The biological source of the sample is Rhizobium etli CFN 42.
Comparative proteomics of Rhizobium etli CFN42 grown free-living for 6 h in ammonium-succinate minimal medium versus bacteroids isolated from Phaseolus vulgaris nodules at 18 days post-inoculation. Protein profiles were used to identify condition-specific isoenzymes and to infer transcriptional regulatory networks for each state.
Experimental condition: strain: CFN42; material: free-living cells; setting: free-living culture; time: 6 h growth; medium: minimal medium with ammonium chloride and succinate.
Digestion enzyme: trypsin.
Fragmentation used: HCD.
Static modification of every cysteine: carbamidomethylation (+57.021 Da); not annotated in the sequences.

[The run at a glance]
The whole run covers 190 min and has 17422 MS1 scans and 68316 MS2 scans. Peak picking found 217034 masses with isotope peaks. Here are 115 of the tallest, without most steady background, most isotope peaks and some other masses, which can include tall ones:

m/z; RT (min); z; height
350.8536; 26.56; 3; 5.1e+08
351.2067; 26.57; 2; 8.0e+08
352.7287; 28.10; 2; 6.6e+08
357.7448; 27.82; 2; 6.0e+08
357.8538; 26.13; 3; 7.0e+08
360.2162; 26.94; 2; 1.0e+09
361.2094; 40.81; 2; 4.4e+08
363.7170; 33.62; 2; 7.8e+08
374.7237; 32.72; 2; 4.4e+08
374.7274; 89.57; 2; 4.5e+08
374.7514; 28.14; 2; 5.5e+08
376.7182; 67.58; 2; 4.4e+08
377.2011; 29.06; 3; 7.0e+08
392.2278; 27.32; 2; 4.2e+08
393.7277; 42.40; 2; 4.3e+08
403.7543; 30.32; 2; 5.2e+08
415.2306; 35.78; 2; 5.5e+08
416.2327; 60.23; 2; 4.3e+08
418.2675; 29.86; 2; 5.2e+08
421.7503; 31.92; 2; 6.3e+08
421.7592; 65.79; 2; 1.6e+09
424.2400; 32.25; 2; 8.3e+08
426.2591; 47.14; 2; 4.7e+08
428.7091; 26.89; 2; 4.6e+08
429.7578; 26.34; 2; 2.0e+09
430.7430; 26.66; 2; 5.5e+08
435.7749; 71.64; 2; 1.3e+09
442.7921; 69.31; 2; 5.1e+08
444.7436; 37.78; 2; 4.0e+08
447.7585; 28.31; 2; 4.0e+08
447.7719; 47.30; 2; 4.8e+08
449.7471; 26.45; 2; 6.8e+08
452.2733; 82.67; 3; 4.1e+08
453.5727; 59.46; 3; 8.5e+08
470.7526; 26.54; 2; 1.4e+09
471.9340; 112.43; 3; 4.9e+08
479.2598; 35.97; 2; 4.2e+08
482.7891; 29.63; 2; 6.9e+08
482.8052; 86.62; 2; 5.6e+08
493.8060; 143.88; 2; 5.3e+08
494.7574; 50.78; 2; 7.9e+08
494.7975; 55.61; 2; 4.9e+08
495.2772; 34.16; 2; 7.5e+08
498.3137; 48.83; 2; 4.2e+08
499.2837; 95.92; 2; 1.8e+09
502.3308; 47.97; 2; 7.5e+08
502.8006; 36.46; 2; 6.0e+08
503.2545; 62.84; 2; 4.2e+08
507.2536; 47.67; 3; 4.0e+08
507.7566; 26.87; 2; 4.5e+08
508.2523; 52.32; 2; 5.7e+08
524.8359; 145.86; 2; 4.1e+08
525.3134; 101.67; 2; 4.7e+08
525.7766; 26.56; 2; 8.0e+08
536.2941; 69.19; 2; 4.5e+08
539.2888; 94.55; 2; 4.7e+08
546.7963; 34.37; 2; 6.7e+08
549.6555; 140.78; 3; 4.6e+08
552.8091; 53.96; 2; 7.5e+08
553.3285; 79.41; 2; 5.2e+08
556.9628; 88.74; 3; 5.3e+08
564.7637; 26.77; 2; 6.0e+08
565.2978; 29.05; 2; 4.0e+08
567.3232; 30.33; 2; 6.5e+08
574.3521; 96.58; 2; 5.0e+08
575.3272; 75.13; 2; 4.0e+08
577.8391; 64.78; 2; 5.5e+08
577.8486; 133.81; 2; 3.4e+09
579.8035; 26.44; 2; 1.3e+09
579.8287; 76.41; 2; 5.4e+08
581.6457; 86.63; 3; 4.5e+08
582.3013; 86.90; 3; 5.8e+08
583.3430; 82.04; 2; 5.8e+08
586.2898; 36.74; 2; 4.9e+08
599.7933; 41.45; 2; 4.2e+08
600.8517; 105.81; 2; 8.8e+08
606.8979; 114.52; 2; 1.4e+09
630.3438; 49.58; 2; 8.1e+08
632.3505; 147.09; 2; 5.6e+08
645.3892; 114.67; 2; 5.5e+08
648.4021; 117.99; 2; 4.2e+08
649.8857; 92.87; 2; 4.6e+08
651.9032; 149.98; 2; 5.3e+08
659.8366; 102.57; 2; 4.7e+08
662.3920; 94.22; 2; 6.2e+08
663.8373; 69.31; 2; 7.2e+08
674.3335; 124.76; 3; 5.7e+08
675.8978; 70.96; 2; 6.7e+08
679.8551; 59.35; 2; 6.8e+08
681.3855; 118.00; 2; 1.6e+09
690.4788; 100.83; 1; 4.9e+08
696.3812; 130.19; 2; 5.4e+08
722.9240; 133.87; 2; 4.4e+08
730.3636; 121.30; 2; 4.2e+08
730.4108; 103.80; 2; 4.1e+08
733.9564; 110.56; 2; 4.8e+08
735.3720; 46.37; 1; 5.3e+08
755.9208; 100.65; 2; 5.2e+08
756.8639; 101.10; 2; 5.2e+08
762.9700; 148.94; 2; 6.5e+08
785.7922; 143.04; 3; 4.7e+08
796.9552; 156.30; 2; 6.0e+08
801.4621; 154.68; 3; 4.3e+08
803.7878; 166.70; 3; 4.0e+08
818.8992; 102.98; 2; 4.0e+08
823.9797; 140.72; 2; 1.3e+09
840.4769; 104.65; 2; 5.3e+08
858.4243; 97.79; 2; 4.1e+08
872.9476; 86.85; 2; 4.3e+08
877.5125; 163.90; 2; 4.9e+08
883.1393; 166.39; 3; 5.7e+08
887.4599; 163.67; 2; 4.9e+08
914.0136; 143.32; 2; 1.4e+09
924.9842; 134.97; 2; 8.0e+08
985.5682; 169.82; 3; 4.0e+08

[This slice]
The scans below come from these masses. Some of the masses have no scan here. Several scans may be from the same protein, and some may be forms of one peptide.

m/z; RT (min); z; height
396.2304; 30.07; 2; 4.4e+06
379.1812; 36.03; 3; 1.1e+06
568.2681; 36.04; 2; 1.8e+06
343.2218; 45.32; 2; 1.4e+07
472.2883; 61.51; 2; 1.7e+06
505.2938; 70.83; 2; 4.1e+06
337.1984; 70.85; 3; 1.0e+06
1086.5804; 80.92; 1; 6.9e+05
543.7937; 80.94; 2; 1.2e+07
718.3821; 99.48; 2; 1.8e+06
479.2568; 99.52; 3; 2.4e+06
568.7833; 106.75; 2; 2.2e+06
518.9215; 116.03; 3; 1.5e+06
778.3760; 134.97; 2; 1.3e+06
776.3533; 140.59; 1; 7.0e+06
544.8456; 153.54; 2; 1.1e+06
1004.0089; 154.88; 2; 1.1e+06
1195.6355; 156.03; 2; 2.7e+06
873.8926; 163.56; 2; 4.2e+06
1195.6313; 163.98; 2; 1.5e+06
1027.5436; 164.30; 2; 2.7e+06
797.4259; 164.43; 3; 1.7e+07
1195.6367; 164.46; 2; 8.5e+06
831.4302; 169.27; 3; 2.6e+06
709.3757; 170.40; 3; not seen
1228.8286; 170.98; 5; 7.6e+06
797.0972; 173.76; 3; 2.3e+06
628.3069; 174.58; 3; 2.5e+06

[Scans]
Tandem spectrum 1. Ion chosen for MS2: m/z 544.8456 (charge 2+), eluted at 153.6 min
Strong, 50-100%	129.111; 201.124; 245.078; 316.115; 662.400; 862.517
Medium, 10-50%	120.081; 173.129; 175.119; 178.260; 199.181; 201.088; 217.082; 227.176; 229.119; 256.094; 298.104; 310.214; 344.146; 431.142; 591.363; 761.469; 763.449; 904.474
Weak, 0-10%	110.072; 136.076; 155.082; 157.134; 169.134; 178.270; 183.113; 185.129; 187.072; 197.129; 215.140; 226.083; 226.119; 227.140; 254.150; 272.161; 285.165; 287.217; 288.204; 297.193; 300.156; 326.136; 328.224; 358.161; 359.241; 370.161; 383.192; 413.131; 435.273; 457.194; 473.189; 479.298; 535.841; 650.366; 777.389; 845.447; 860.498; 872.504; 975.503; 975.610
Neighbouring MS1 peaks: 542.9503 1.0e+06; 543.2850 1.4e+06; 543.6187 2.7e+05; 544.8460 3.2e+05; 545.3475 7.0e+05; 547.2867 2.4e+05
Match: ILTVAGVLFR
Reliability: 99%
Protein: Transcriptional regulator protein, TetR family (RHE_CH03775, Q2K3R2)
Assigned peaks:
- 862.517: y8
- 662.400: y6
- 199.181: a2
- 591.363: y5
- 227.176: b2
- 175.119: y1
- 761.469: y7
- 120.081: imm. F
- 310.214: b3-18
- 975.610: y9
- 328.224: b3
- 479.298: y9-18^2
- 535.841: p-18^2
- 254.150: internal TVA-18
- 272.161: internal TVA
- 435.273: y3

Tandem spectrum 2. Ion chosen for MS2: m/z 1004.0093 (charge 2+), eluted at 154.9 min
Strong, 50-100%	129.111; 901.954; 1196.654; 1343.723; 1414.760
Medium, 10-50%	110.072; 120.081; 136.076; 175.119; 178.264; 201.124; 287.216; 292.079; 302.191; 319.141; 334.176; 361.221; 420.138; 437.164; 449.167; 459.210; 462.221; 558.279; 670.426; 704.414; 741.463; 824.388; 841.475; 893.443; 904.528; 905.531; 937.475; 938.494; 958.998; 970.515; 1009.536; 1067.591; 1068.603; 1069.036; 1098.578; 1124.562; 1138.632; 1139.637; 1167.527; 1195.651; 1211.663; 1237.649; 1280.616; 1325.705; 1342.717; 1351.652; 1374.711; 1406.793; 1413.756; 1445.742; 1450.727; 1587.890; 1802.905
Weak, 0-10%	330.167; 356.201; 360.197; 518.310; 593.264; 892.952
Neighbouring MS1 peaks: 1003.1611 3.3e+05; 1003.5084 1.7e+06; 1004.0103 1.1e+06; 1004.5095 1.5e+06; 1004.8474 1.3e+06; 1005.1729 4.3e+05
Match: TDIEVVAINDLGPVETNAH
Reliability: 60%
Protein: Glyceraldehyde-3-phosphate dehydrogenase (gap, Q2K4I4), if the peptide is right
Assigned peaks:
- 459.210: b4
- 841.475: b8
- 110.072: imm. H
- 558.279: b5
- 824.388: y8
- 937.475: y9
- 938.494: b9-17
- 330.167: b3

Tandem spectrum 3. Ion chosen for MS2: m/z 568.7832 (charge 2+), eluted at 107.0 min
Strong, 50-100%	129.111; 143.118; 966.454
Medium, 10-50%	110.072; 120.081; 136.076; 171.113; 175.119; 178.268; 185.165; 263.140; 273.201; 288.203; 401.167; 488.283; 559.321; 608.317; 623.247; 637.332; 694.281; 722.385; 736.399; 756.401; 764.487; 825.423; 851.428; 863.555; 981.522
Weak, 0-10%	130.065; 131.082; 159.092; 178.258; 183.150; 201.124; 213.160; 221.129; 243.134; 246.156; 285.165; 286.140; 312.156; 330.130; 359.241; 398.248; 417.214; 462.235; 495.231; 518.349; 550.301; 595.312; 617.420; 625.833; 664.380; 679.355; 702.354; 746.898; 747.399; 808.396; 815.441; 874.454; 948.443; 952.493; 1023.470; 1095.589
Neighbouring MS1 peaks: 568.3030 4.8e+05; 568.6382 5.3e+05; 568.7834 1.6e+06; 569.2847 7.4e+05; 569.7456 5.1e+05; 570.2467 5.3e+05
Match: AVDDVSFDIR
Reliability: 99%
Protein: Probable oligopeptide ABC transporter, ATP-binding protein (RHE_PE00042, Q2K035)
Assigned peaks:
- 966.454: y8
- 143.118: a2
- 637.332: y5
- 288.203: y2
- 175.119: y1
- 171.113: b2
- 851.428: y7
- 736.399: y6
- 401.167: b4
- 120.081: imm. F
- 286.140: b3
- 330.130: internal VDD
- 550.301: y4
- 417.214: y7-18^2
- 948.443: y8-18

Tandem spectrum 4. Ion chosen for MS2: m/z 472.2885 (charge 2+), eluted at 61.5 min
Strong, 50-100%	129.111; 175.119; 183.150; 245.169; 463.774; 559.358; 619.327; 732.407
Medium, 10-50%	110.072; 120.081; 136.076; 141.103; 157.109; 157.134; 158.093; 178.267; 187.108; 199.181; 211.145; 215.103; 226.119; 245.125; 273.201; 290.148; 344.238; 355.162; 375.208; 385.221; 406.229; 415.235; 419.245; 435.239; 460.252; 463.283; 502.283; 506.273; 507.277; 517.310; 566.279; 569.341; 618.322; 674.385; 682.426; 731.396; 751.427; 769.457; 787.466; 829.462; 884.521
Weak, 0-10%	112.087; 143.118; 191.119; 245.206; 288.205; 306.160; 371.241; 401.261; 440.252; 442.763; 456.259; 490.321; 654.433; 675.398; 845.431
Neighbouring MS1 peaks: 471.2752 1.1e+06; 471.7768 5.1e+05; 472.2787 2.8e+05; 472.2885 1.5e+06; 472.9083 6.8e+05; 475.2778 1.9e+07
Match: RLDALISR
Reliability: 99%
Protein: Hypothetical conserved protein (RHE_CH02428, Q2K7I0)
Assigned peaks:
- 175.119: y1
- 463.774: p-17^2
- 559.358: y5
- 385.221: b3
- 569.341: b5
- 682.426: b6
- 787.466: y7
- 245.125: y2-17
- 769.457: b7
- 674.385: y6
- 463.283: p-18^2
- 158.093: y1-17
- 157.109: y1-18
- 654.433: a6
- 456.259: b4
- 112.087: imm. R-17

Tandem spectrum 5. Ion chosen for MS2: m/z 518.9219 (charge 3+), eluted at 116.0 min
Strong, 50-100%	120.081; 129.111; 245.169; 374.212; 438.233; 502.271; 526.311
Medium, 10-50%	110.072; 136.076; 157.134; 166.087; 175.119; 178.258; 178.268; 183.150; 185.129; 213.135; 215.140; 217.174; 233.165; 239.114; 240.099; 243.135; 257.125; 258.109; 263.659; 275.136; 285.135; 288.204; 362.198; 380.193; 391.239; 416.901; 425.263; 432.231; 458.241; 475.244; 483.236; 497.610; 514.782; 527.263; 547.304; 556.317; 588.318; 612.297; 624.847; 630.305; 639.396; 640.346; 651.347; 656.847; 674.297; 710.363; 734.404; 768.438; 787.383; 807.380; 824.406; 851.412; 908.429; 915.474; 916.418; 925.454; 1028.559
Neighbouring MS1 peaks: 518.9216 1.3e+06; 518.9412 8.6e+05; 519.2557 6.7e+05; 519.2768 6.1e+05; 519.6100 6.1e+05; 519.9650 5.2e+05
Match: unidentified
Part of the spectrum fits: LEHFIM(+15.99)ELTHLR, charge 3, m/z 518.94; its peaks: y1 175.119, b2 243.135, y2 288.204, b3 380.193, y3 425.263, y4 526.311, b4 527.263, y5 639.396, b5 640.346, y6 768.438, b6 787.383, y7 915.474, b7 916.418, y8 1028.559

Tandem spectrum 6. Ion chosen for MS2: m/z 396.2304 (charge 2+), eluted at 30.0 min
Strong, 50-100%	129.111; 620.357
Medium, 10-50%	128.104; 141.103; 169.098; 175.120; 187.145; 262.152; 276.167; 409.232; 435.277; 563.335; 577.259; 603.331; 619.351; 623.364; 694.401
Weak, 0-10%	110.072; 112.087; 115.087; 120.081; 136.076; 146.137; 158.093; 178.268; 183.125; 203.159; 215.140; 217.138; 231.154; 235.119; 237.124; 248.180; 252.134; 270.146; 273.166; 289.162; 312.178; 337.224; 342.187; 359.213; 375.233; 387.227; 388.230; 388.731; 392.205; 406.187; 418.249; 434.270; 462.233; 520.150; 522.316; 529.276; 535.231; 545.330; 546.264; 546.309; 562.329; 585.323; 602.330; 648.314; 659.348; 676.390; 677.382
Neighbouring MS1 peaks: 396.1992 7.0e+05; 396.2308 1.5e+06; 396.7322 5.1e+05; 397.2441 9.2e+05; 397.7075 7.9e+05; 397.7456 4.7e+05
Match: PATLPHR
Reliability: 99%
Protein: Glyceraldehyde-3-phosphate dehydrogenase (gap, Q2K4I4)
Assigned peaks:
- 623.364: y5
- 694.401: y6
- 175.120: y1
- 409.232: y3
- 141.103: a2
- 169.098: b2
- 270.146: b3
- 392.205: y3-17
- 522.316: y4
- 252.134: b3-18
- 110.072: imm. H
- 676.390: y6-18
- 312.178: y2
- 158.093: y1-17
- 112.087: imm. R-17
- 387.227: p-18^2

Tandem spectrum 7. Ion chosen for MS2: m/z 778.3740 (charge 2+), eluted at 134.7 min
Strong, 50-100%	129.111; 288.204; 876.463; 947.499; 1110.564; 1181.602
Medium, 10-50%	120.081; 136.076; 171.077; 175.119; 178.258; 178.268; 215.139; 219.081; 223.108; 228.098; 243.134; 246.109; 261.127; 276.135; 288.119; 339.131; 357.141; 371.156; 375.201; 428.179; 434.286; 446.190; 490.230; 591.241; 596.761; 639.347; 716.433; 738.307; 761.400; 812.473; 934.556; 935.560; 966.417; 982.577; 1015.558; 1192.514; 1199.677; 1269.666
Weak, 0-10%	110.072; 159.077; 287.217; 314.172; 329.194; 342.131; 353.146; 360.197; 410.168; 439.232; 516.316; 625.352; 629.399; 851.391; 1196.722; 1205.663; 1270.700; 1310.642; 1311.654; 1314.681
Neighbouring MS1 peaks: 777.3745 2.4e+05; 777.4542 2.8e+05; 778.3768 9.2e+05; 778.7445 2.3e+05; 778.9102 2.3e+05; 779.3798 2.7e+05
Match: TGSEAYACSLLDLR
Reliability: 99%
Protein: Probable oxidoreductase protein (RHE_CH04054, Q2K2Y8)
Assigned peaks:
- 947.499: y8
- 1110.564: y9
- 288.204: y2
- 876.463: y7
- 1181.602: y10
- 175.119: y1
- 716.433: y6
- 428.179: b5-18
- 136.076: imm. Y
- 288.119: internal SEA
- 357.141: b4-18
- 591.241: b6-18
- 246.109: b3
- 228.098: b3-18
- 446.190: b5
- 516.316: y4
- 159.077: b2
- 1311.654: y11 iso1
- 629.399: y5
- 1310.642: y11

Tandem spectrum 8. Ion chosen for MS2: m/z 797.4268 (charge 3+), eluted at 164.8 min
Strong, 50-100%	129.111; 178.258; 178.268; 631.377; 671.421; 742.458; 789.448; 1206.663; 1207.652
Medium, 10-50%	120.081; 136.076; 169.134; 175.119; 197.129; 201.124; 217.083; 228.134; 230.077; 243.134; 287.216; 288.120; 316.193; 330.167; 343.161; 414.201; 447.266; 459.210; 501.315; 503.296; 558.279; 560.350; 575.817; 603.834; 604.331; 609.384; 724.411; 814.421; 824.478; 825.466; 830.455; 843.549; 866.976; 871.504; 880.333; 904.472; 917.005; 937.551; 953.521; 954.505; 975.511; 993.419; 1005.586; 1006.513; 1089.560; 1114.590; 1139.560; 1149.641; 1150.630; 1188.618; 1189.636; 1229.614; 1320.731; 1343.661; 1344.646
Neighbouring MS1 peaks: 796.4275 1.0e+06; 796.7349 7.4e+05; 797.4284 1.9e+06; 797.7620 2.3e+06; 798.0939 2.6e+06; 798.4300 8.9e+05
Match: TDIEVVAINDLGPVETN(+0.98)AHLLR
Reliability: 98%
Protein: Glyceraldehyde-3-phosphate dehydrogenase (gap, Q2K4I4)
Assigned peaks:
- 1207.652: y11
- 175.119: y1
- 1150.630: y10
- 459.210: b4
- 217.083: b2
- 609.384: y5
- 954.505: y8
- 558.279: b5
- 330.167: b3
- 825.466: y7
- 343.161: internal IND
- 414.201: internal AIND
- 1189.636: y11-18
- 1320.731: y12
- 575.817: y10^2
- 724.411: y6
- 917.005: y17^2
- 604.331: y11^2
- 288.120: internal TN(+0.98)A

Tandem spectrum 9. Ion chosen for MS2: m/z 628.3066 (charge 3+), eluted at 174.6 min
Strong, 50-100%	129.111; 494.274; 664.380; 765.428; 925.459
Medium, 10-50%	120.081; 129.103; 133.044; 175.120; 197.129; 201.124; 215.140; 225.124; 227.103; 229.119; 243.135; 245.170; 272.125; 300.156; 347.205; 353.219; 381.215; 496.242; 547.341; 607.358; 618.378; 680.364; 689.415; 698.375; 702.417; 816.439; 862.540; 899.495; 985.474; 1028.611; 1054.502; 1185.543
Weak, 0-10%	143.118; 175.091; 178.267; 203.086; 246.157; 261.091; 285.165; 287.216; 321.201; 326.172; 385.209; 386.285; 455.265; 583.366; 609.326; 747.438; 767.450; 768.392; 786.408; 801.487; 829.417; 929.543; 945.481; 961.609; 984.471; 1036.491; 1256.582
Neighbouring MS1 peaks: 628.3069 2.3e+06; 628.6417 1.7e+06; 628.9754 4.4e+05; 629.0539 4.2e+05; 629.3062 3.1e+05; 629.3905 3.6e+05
Match: ELGVDIAMECTGIFTAR
Reliability: 99%
Protein: Glyceraldehyde-3-phosphate dehydrogenase (gap, Q2K4I4)
Assigned peaks:
- 494.274: y4
- 664.380: y6
- 765.428: y7
- 925.459: y8
- 215.140: a2
- 1054.502: y9
- 496.242: b5-18
- 175.120: y1
- 201.124: internal DI-28
- 347.205: y3
- 300.156: b3
- 272.125: internal GVD
- 607.358: y5
- 698.375: b7
- 120.081: imm. F
- 225.124: b2-18
- 1185.543: y10
- 381.215: b4-18
- 133.044: imm. C(cam)
- 243.135: b2
- 680.364: b7-18
- 229.119: internal DI
- 261.091: internal ME
- 609.326: b6-18
- 175.091: internal AM-28
- 385.209: internal LGVD
- 1036.491: y9-18
- 246.157: y2
- 829.417: b8
- 1256.582: y11
- 203.086: internal AM

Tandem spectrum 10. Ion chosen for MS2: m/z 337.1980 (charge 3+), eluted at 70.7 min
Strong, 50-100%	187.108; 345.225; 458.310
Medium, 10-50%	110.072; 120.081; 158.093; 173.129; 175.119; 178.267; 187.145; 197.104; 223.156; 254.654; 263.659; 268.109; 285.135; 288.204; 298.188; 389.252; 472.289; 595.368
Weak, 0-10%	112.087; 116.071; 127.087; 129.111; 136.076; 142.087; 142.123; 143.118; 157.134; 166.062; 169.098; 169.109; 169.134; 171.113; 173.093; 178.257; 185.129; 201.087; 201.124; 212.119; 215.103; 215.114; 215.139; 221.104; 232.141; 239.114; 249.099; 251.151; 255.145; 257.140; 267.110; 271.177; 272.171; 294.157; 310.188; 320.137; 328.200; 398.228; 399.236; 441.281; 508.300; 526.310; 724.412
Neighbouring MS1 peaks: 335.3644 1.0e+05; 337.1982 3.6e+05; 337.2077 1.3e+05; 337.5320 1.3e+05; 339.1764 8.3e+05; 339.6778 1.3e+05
Match: TLAEHILGR
Reliability: 99%
Protein: Probable oxidoreductase protein (RHE_CH04054, Q2K2Y8)
Assigned peaks:
- 458.310: y4
- 345.225: y3
- 110.072: imm. H
- 175.119: y1
- 187.145: a2
- 298.188: y5^2
- 595.368: y5
- 158.093: y1-17
- 223.156: internal HI-28
- 143.118: internal LG-28
- 232.141: y2
- 328.200: y3-17
- 249.099: internal EH-18
- 112.087: imm. R-17
- 173.093: internal AE-28
- 251.151: internal HI
- 215.139: b2
- 441.281: y4-17
- 215.114: y2-17
- 267.110: internal EH
- 157.134: internal LA-28
- 398.228: y7^2
- 185.129: internal LA
- 239.114: internal EH-28
- 171.113: internal LG
- 724.412: y6
- 201.087: internal AE

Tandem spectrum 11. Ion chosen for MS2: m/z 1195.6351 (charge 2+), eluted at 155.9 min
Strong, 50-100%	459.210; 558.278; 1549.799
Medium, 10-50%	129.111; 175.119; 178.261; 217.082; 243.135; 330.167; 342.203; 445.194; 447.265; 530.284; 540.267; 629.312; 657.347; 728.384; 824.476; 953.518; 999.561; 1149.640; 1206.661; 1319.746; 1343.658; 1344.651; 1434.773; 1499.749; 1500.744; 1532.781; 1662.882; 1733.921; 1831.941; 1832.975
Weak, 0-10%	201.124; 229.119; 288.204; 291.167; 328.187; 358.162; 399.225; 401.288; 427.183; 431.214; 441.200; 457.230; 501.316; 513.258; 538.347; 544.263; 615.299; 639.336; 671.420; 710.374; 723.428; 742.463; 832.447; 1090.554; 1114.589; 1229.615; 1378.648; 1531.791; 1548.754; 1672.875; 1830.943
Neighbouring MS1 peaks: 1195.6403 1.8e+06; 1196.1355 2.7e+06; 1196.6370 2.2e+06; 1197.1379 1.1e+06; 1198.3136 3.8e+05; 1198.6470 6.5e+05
Same neutral mass as scan 8, in a different charge state, but 9 min earlier. A modification may sit on another residue here, which would move the fragments between the two sites. The peaks in common include that scan's b2, b3, b4, b5 and y1.
Match: TDIEVVAIN(+0.98)DLGPVETNAHLLR
Reliability: 99%
Protein: Glyceraldehyde-3-phosphate dehydrogenase (gap, Q2K4I4)
Assigned peaks:
- 1549.799: y14
- 459.210: b4
- 558.278: b5
- 1319.746: y12
- 1206.661: y11
- 1434.773: y13
- 1733.921: y16
- 1662.882: y15
- 1149.640: y10
- 728.384: b7
- 330.167: b3
- 657.347: b6
- 1832.975: y17
- 824.476: y7
- 243.135: internal IE
- 175.119: y1
- 342.203: internal IEV
- 953.518: y8
- 1532.781: y14-17
- 530.284: a5
- 540.267: b5-18
- 217.082: b2
- 457.230: internal DIEV
- 358.162: internal DIE
- 441.200: b4-18
- 538.347: y4
- 710.374: b7-18
- 229.119: internal DI
- 401.288: y3
- 431.214: a4
- 288.204: y2
- 201.124: internal DI-28
- 639.336: b6-18
- 328.187: internal EVV
- 723.428: y6
- 1531.791: y14-18
- 399.225: internal EVVA

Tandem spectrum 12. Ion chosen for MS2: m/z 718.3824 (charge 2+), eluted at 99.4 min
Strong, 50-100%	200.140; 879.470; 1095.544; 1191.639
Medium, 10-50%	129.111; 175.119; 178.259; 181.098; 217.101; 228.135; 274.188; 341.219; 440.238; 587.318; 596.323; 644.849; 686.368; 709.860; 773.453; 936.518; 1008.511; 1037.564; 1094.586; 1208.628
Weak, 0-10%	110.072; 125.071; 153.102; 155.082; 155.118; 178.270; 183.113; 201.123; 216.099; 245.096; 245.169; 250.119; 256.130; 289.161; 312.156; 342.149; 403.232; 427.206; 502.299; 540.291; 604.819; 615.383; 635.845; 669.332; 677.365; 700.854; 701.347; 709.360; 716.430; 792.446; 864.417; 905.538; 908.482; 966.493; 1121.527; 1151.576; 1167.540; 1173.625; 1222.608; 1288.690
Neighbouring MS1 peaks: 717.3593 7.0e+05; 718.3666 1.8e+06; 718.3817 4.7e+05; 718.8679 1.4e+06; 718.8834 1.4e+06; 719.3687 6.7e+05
Match: NILSEPLEIHDR
Reliability: 99%
Protein: Probable oligopeptide ABC transporter, ATP-binding protein (RHE_PE00042, Q2K035)
Assigned peaks:
- 200.140: a2
- 879.470: y7
- 1095.544: y9
- 1208.628: y10
- 228.135: b2
- 175.119: y1
- 341.219: b3
- 1008.511: y8
- 440.238: y7^2
- 540.291: y4
- 427.206: y3
- 604.819: y10^2
- 669.332: y5
- 110.072: imm. H
Probable second peptide in the scan: M(+15.99)PPGTYGTIVEVR, charge 2, m/z 718.37; its peaks: b2 245.096, y2 274.188, b3 342.149, y3 403.232, y4 502.299, y5 615.383, y6 716.430, y7 773.453, y8 936.518, y9 1037.564, y10 1094.586, y11 1191.639, y12 1288.690

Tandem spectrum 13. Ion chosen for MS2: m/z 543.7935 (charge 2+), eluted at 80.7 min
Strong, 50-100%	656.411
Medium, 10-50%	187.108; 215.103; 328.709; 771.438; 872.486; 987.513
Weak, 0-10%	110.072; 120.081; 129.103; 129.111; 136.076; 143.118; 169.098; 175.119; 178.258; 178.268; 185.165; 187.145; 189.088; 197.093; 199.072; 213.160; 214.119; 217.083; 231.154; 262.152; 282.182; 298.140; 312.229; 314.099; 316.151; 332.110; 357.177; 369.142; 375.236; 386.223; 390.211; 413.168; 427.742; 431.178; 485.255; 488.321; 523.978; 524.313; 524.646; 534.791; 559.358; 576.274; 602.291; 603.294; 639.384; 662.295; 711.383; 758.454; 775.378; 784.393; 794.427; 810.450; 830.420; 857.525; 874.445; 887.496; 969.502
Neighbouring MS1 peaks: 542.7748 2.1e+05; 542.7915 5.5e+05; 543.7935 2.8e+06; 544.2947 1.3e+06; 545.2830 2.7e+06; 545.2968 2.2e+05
Match: VDTDPALLSR
Reliability: 99%
Protein: Uncharacterized protein (NXC12_CH01986, A0AAN1BF13)
Assigned peaks:
- 656.411: y6
- 215.103: b2
- 872.486: y8
- 328.709: y6^2
- 987.513: y9
- 187.108: a2
- 771.438: y7
- 169.098: internal PA
- 559.358: y5
- 375.236: y3
- 488.321: y4
- 217.083: internal DT
- 175.119: y1
- 431.178: b4
- 262.152: y2
- 314.099: internal DTD-18
- 413.168: b4-18
- 316.151: b3
- 199.072: internal DT-18
- 969.502: y9-18
- 485.255: y9-18^2
- 332.110: internal DTD
- 298.140: b3-18
- 534.791: p-18^2
- 189.088: internal DT-28
- 282.182: internal PAL
- 427.742: y8-18^2
- 639.384: y6-17
- 386.223: y7^2
- 197.093: b2-18

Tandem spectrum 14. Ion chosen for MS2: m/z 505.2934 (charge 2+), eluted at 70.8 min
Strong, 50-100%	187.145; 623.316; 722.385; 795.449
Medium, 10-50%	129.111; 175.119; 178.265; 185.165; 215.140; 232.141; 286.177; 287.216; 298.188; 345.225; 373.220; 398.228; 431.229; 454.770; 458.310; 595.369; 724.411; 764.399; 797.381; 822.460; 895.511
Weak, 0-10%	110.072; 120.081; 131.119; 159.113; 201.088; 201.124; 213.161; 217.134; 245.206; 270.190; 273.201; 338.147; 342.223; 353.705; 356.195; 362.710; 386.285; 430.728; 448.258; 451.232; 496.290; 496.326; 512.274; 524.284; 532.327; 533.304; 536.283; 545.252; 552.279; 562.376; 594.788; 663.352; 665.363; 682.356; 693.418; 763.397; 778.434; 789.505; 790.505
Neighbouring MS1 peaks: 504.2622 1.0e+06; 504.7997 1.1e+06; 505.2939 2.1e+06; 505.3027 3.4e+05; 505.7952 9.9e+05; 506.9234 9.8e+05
Same neutral mass as scan 10, in a different charge state and at about the same time. Recurring here: scan 10's y1, y2, y3, y4, y5, y5^2, y6 and y7^2.
Match: TLAEHILGR
Reliability: 99%
Protein: Probable oxidoreductase protein (RHE_CH04054, Q2K2Y8)
Assigned peaks:
- 795.449: y7
- 187.145: a2
- 595.369: y5
- 398.228: y7^2
- 215.140: b2
- 724.411: y6
- 458.310: y4
- 298.188: y5^2
- 345.225: y3
- 454.770: y8^2
- 175.119: y1
- 286.177: b3
- 232.141: y2
- 362.710: y6^2
- 110.072: imm. H
- 552.279: b5
- 496.290: p-18^2
- 338.147: internal AEH
- 353.705: y6-18^2
- 665.363: b6
- 524.284: a5
- 451.232: internal LAEH
- 201.088: internal AE

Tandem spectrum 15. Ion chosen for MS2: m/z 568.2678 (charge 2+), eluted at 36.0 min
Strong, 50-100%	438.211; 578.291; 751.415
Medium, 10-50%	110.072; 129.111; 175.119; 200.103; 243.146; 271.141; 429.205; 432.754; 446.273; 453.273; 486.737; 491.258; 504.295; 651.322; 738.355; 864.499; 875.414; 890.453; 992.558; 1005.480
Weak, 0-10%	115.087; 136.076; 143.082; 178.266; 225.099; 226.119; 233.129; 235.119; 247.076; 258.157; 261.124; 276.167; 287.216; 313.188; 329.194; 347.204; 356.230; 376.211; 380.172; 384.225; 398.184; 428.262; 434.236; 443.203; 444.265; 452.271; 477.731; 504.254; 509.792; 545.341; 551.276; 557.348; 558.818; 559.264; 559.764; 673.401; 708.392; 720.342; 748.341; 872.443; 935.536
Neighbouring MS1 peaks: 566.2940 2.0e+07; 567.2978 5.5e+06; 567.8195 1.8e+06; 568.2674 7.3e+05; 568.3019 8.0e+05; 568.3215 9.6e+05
Match: YPHSFSGGQR
Reliability: 99%
Protein: Probable oligopeptide ABC transporter, ATP-binding protein (RHE_PE00042, Q2K035)
Assigned peaks:
- 438.211: y8^2
- 738.355: y7
- 429.205: y8-18^2
- 875.414: y8
- 651.322: y6
- 110.072: imm. H
- 486.737: y9^2
- 175.119: y1
- 504.254: y5
- 136.076: imm. Y
- 559.764: p-18^2 iso1
- 233.129: a2
- 477.731: y9-18^2
- 398.184: b3
- 559.264: p-18^2
- 261.124: b2
- 380.172: b3-18
- 720.342: y7-18
Probable second peptide in the scan: MDGCQVVATR, charge 2, m/z 568.76; its peaks: b2 247.076, y2 276.167, y3 347.204, y4 446.273, y5 545.341, y6 673.401, y8 890.453, y9 1005.480

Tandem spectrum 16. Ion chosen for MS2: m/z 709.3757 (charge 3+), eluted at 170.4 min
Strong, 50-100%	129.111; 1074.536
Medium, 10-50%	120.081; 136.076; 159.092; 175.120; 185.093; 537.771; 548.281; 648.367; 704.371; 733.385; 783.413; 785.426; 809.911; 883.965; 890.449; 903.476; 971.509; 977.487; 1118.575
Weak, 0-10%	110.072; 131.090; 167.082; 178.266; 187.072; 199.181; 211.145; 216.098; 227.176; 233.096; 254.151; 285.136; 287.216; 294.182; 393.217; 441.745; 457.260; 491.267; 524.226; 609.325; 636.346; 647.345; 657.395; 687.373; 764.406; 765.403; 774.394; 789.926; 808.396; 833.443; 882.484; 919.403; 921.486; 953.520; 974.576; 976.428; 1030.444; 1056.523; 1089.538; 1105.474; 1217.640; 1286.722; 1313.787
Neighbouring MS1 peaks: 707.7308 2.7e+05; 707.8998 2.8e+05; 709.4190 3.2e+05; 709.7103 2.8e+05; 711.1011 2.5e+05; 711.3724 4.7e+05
Match: unidentified

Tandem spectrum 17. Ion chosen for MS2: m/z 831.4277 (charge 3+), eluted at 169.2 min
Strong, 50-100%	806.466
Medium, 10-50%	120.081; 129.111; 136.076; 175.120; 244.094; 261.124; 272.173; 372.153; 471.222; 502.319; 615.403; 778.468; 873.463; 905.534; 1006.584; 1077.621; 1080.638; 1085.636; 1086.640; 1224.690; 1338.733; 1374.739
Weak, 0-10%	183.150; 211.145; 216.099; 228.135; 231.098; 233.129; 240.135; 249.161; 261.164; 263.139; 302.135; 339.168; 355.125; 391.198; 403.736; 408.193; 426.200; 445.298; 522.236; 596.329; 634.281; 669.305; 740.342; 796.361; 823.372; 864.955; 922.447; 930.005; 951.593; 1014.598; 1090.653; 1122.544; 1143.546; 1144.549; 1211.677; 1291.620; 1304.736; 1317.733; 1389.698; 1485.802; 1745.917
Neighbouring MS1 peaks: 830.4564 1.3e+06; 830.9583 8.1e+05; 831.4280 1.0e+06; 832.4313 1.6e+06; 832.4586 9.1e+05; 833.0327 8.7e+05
Match: NEQVYLPYFNFATVPLGHNLR
Reliability: 99%
Protein: Probable oxidoreductase protein (RHE_CH04054, Q2K2Y8)
Assigned peaks:
- 806.466: y7
- 372.153: b3
- 1077.621: y10
- 1006.584: y9
- 873.463: y15^2
- 136.076: imm. Y
- 905.534: y8
- 471.222: b4
- 1338.733: y12
- 244.094: b2
- 175.120: y1
- 120.081: imm. F
- 1224.690: y11
- 261.124: internal PY
- 408.193: internal PYF
- 233.129: internal PY-28
- 522.236: internal PYFN
- 596.329: y5
- 216.099: a2
- 1485.802: y13
- 930.005: y16^2
- 669.305: internal PYFNF
- 228.135: internal QV
- 1745.917: y15
- 183.150: internal LP-28
- 864.955: y15-17^2
- 355.125: b3-17
- 403.736: y7^2
- 740.342: internal PYFNFA
- 391.198: internal QVY
- 211.145: internal LP
- 263.139: internal VY
- 634.281: b5

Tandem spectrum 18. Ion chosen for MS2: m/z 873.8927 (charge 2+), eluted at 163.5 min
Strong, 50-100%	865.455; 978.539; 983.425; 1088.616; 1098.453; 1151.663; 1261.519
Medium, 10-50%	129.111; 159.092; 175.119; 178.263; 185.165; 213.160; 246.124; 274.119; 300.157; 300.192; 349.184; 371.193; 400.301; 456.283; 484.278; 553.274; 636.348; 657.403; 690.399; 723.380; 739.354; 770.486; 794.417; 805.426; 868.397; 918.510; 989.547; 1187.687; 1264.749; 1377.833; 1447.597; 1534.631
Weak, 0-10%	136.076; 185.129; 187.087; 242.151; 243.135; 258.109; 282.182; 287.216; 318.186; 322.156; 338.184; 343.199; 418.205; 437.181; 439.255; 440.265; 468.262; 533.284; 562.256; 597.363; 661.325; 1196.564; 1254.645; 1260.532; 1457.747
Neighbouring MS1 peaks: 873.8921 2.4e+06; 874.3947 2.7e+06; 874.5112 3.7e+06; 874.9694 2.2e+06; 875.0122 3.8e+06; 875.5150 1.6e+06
Match: VLSWYDN(+0.98)EWGFSSR
Reliability: 99%
Protein: Glyceraldehyde-3-phosphate dehydrogenase (gap, Q2K4I4)
Assigned peaks:
- 1261.519: y10
- 1098.453: y9
- 983.425: y8
- 185.165: a2
- 868.397: y7
- 739.354: y6
- 1534.631: y12
- 159.092: imm. W
- 213.160: b2
- 553.274: y5
- 175.119: y1
- 1447.597: y11
- 300.192: b3
- 349.184: y3
- 136.076: imm. Y
- 282.182: b3-18
- 468.262: b4-18
- 437.181: internal SWY

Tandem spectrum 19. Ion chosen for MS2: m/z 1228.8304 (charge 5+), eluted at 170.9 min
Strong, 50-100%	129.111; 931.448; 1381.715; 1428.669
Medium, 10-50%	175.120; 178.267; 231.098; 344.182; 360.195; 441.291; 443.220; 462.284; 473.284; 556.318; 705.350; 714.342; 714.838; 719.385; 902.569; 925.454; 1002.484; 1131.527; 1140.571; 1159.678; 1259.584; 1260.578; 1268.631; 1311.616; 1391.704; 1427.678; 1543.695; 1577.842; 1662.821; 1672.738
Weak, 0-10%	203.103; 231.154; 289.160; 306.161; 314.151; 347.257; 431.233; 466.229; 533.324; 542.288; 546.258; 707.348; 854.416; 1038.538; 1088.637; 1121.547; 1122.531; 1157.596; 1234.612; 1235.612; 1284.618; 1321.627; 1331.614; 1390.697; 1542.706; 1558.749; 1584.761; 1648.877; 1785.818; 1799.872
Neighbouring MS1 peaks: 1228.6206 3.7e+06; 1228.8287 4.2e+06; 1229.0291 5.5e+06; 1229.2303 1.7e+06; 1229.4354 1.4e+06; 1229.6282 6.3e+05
Match: none found

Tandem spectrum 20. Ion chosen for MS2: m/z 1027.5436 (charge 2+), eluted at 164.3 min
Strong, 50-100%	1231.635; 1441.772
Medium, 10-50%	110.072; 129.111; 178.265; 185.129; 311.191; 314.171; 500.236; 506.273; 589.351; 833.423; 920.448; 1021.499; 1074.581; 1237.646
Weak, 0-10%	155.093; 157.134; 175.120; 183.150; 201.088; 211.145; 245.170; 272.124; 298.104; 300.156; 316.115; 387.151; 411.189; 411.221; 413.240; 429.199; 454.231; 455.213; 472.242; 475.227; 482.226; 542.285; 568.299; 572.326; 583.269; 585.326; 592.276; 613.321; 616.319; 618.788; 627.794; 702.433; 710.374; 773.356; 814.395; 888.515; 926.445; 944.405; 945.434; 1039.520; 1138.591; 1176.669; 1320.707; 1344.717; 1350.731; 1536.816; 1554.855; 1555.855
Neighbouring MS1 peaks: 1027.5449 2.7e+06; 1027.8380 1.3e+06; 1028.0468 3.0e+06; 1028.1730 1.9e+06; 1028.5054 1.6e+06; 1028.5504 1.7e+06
Match: LAEADLPLPLTSPTEPSFR
Reliability: 95%
Protein: Probable oxidoreductase protein (RHE_CH04054, Q2K2Y8)
Assigned peaks:
- 1441.772: y13
- 1231.635: y11
- 506.273: y4
- 500.236: b5
- 1021.499: y9
- 833.423: y7
- 920.448: y8
- 314.171: b3
- 185.129: b2
- 175.120: y1
- 316.115: internal EAD
- 211.145: internal LP
- 710.374: b7
- 183.150: internal LP-28
- 387.151: internal AEAD
- 201.088: internal AE
- 616.319: y11^2
- 613.321: b6
- 1344.717: y12
- 585.326: a6
- 482.226: b5-18
- 1555.855: y14 iso1
- 157.134: a2
- 300.156: internal ADL
- 472.242: a5
- 298.104: internal EAD-18
- 272.124: internal AEA
- 429.199: internal EADL
- 1554.855: y14

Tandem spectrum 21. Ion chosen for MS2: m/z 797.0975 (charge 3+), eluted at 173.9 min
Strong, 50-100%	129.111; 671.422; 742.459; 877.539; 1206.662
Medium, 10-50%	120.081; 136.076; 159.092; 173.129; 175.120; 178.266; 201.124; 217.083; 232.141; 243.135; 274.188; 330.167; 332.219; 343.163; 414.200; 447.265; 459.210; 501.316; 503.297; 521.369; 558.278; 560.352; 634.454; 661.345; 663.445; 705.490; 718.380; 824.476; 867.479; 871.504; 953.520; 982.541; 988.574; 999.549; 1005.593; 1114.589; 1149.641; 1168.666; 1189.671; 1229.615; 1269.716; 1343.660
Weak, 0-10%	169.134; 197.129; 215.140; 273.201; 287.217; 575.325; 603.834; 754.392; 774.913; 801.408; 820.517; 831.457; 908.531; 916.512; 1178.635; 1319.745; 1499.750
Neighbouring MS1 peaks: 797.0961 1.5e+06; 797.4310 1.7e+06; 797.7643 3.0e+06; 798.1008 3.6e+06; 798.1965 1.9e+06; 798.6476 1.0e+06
Compared with scan 11, the neutral mass is about 0.98 Da lighter. Recurring here: scan 11's b4, b5, y1, y7, y8, y10, y11 and y12.
Match: TDIEVVAINDLGPVETNAHLLR
Reliability: 99%
Protein: Glyceraldehyde-3-phosphate dehydrogenase (gap, Q2K4I4)
Assigned peaks:
- 1206.662: y11
- 1149.641: y10
- 175.120: y1
- 459.210: b4
- 217.083: b2
- 953.520: y8
- 558.278: b5
- 343.163: internal IND
- 414.200: internal AIND
- 824.476: y7
- 330.167: b3
- 603.834: y11^2
- 575.325: y10^2
- 1319.745: y12
- 774.913: y14^2
- 831.457: y15^2
- 916.512: y17^2

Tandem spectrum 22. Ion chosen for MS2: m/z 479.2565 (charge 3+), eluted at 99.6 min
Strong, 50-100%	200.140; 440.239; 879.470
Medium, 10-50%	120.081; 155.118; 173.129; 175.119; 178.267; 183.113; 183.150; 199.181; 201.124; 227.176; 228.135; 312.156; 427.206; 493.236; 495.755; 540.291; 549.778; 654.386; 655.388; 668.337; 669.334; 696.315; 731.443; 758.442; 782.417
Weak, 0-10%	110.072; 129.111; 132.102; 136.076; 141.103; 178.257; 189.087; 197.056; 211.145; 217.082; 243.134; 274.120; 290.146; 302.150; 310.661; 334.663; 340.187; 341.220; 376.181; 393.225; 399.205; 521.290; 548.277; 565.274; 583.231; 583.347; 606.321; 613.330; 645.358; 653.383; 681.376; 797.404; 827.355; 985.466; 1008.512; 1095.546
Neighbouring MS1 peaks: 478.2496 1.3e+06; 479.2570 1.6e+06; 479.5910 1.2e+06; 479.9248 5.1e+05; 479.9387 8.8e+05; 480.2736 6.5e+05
Same neutral mass as scan 12, in a different charge state and at about the same time. The peaks in common include that scan's y1, y3, y4, y5, y7, y7^2, y8 and y9.
Match: NILSEPLEIHDR
Reliability: 99%
Protein: Probable oligopeptide ABC transporter, ATP-binding protein (RHE_PE00042, Q2K035)
Assigned peaks:
- 200.140: a2
- 879.470: y7
- 440.239: y7^2
- 669.334: y5
- 199.181: internal IL-28
- 175.119: y1
- 183.113: internal LS-18
- 228.135: b2
- 495.755: y8-18^2
- 540.291: y4
- 427.206: y3
- 782.417: y6
- 227.176: internal IL
- 183.150: internal PL-28
- 173.129: internal LS-28
- 201.124: internal LS
- 1095.546: y9
- 211.145: internal PL
- 1008.512: y8
- 189.087: internal SE-28
- 340.187: internal EPL
- 290.146: y2
- 217.082: internal SE
- 110.072: imm. H
- 548.277: y9^2
- 243.134: internal LE
- 341.220: b3

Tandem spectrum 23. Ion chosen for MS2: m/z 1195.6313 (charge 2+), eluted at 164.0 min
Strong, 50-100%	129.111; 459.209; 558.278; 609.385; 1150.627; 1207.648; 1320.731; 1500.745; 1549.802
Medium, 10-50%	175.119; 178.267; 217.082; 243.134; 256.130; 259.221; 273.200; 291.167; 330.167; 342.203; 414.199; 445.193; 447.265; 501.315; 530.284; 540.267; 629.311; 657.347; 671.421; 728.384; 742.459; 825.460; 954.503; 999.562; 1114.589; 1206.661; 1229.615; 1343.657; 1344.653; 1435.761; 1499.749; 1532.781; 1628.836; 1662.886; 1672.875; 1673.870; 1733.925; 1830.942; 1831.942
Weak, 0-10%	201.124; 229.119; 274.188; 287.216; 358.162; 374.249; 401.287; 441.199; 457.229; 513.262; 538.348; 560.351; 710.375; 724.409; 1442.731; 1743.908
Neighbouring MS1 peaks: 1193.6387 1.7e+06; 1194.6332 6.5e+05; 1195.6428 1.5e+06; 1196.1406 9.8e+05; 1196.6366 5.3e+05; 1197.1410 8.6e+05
The same precursor as scan 11, but 8 min later. A modification may sit on another residue here, which would move the fragments between the two sites. Recurring here: that scan's b6, b7, y1, y3, y4, y14, y15 and y16.
Match: TDIEVVAINDLGPVETN(+0.98)AHLLR
Reliability: 99%
Protein: Glyceraldehyde-3-phosphate dehydrogenase (gap, Q2K4I4)
Assigned peaks:
- 1207.648: y11
- 1549.802: y14
- 459.209: b4
- 1150.627: y10
- 558.278: b5
- 1320.731: y12
- 609.385: y5
- 1733.925: y16
- 1662.886: y15
- 728.384: b7
- 175.119: y1
- 1435.761: y13
- 330.167: b3
- 657.347: b6
- 243.134: internal IE
- 825.460: y7
- 954.503: y8
- 342.203: internal IEV
- 530.284: a5
- 1532.781: y14-17
- 217.082: b2
- 445.193: internal VETN(+0.98)
- 540.267: b5-18
- 414.199: internal AIND
- 229.119: internal DI
- 710.375: b7-18
- 457.229: internal DIEV
- 201.124: internal DI-28
- 538.348: y4
- 441.199: b4-18
- 724.409: y6
- 401.287: y3
- 358.162: internal DIE

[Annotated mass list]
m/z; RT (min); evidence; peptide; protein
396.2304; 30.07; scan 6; PATLPHR; gap
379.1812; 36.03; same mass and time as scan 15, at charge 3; YPHSFSGGQR; Probable oligopeptide ABC transporter, ATP-binding protein (Q2K035)
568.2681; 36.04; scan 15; YPHSFSGGQR; Probable oligopeptide ABC transporter, ATP-binding protein (Q2K035)
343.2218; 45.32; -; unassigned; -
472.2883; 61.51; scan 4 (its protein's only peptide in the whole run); RLDALISR; Hypothetical conserved protein (Q2K7I0) (rests on one peptide)
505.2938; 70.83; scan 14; TLAEHILGR; Probable oxidoreductase protein (Q2K2Y8)
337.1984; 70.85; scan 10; TLAEHILGR; Probable oxidoreductase protein (Q2K2Y8)
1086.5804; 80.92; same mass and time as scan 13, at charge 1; VDTDPALLSR; Uncharacterized protein (A0AAN1BF13)
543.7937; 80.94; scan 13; VDTDPALLSR; Uncharacterized protein (A0AAN1BF13)
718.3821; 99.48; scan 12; NILSEPLEIHDR; Probable oligopeptide ABC transporter, ATP-binding protein (Q2K035)
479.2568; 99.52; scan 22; NILSEPLEIHDR; Probable oligopeptide ABC transporter, ATP-binding protein (Q2K035)
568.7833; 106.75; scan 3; AVDDVSFDIR; Probable oligopeptide ABC transporter, ATP-binding protein (Q2K035)
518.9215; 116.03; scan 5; unassigned; -
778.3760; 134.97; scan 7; TGSEAYACSLLDLR; Probable oxidoreductase protein (Q2K2Y8)
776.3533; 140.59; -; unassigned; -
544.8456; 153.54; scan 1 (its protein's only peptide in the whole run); ILTVAGVLFR; Transcriptional regulator protein, TetR family (Q2K3R2) (rests on one peptide)
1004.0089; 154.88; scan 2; TDIEVVAINDLGPVETNAH (uncertain); gap, if the peptide is right
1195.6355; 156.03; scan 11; TDIEVVAIN(+0.98)DLGPVETNAHLLR; gap
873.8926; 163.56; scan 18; VLSWYDN(+0.98)EWGFSSR; gap
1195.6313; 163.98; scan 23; TDIEVVAINDLGPVETN(+0.98)AHLLR; gap
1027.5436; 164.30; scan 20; LAEADLPLPLTSPTEPSFR; Probable oxidoreductase protein (Q2K2Y8)
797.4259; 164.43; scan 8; TDIEVVAINDLGPVETN(+0.98)AHLLR; gap
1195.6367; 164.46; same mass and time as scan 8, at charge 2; TDIEVVAINDLGPVETN(+0.98)AHLLR; gap
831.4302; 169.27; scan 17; NEQVYLPYFNFATVPLGHNLR; Probable oxidoreductase protein (Q2K2Y8)
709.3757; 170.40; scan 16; unassigned; -
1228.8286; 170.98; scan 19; unassigned; -
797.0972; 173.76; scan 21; TDIEVVAINDLGPVETNAHLLR; gap
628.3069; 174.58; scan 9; ELGVDIAMECTGIFTAR; gap

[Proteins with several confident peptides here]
- Scans 3, 12, 15 and 22: 3 peptides of Probable oligopeptide ABC transporter, ATP-binding protein (RHE_PE00042, Q2K035). These scans cover residues 335-344, 422-433 and 460-469 of its 629 residues.
- Scans 6, 8, 9, 11, 18, 21 and 23: 4 peptides of Glyceraldehyde-3-phosphate dehydrogenase (gap, Q2K4I4). These scans cover residues 27-48, 83-106 and 311-324 of its 336 residues. Scan 2 may belong here too.
- Scans 7, 10, 14, 17 and 20: 4 peptides of Probable oxidoreductase protein (RHE_CH04054, Q2K2Y8). These scans cover residues 166-179, 250-270 and 379-406 of its 427 residues.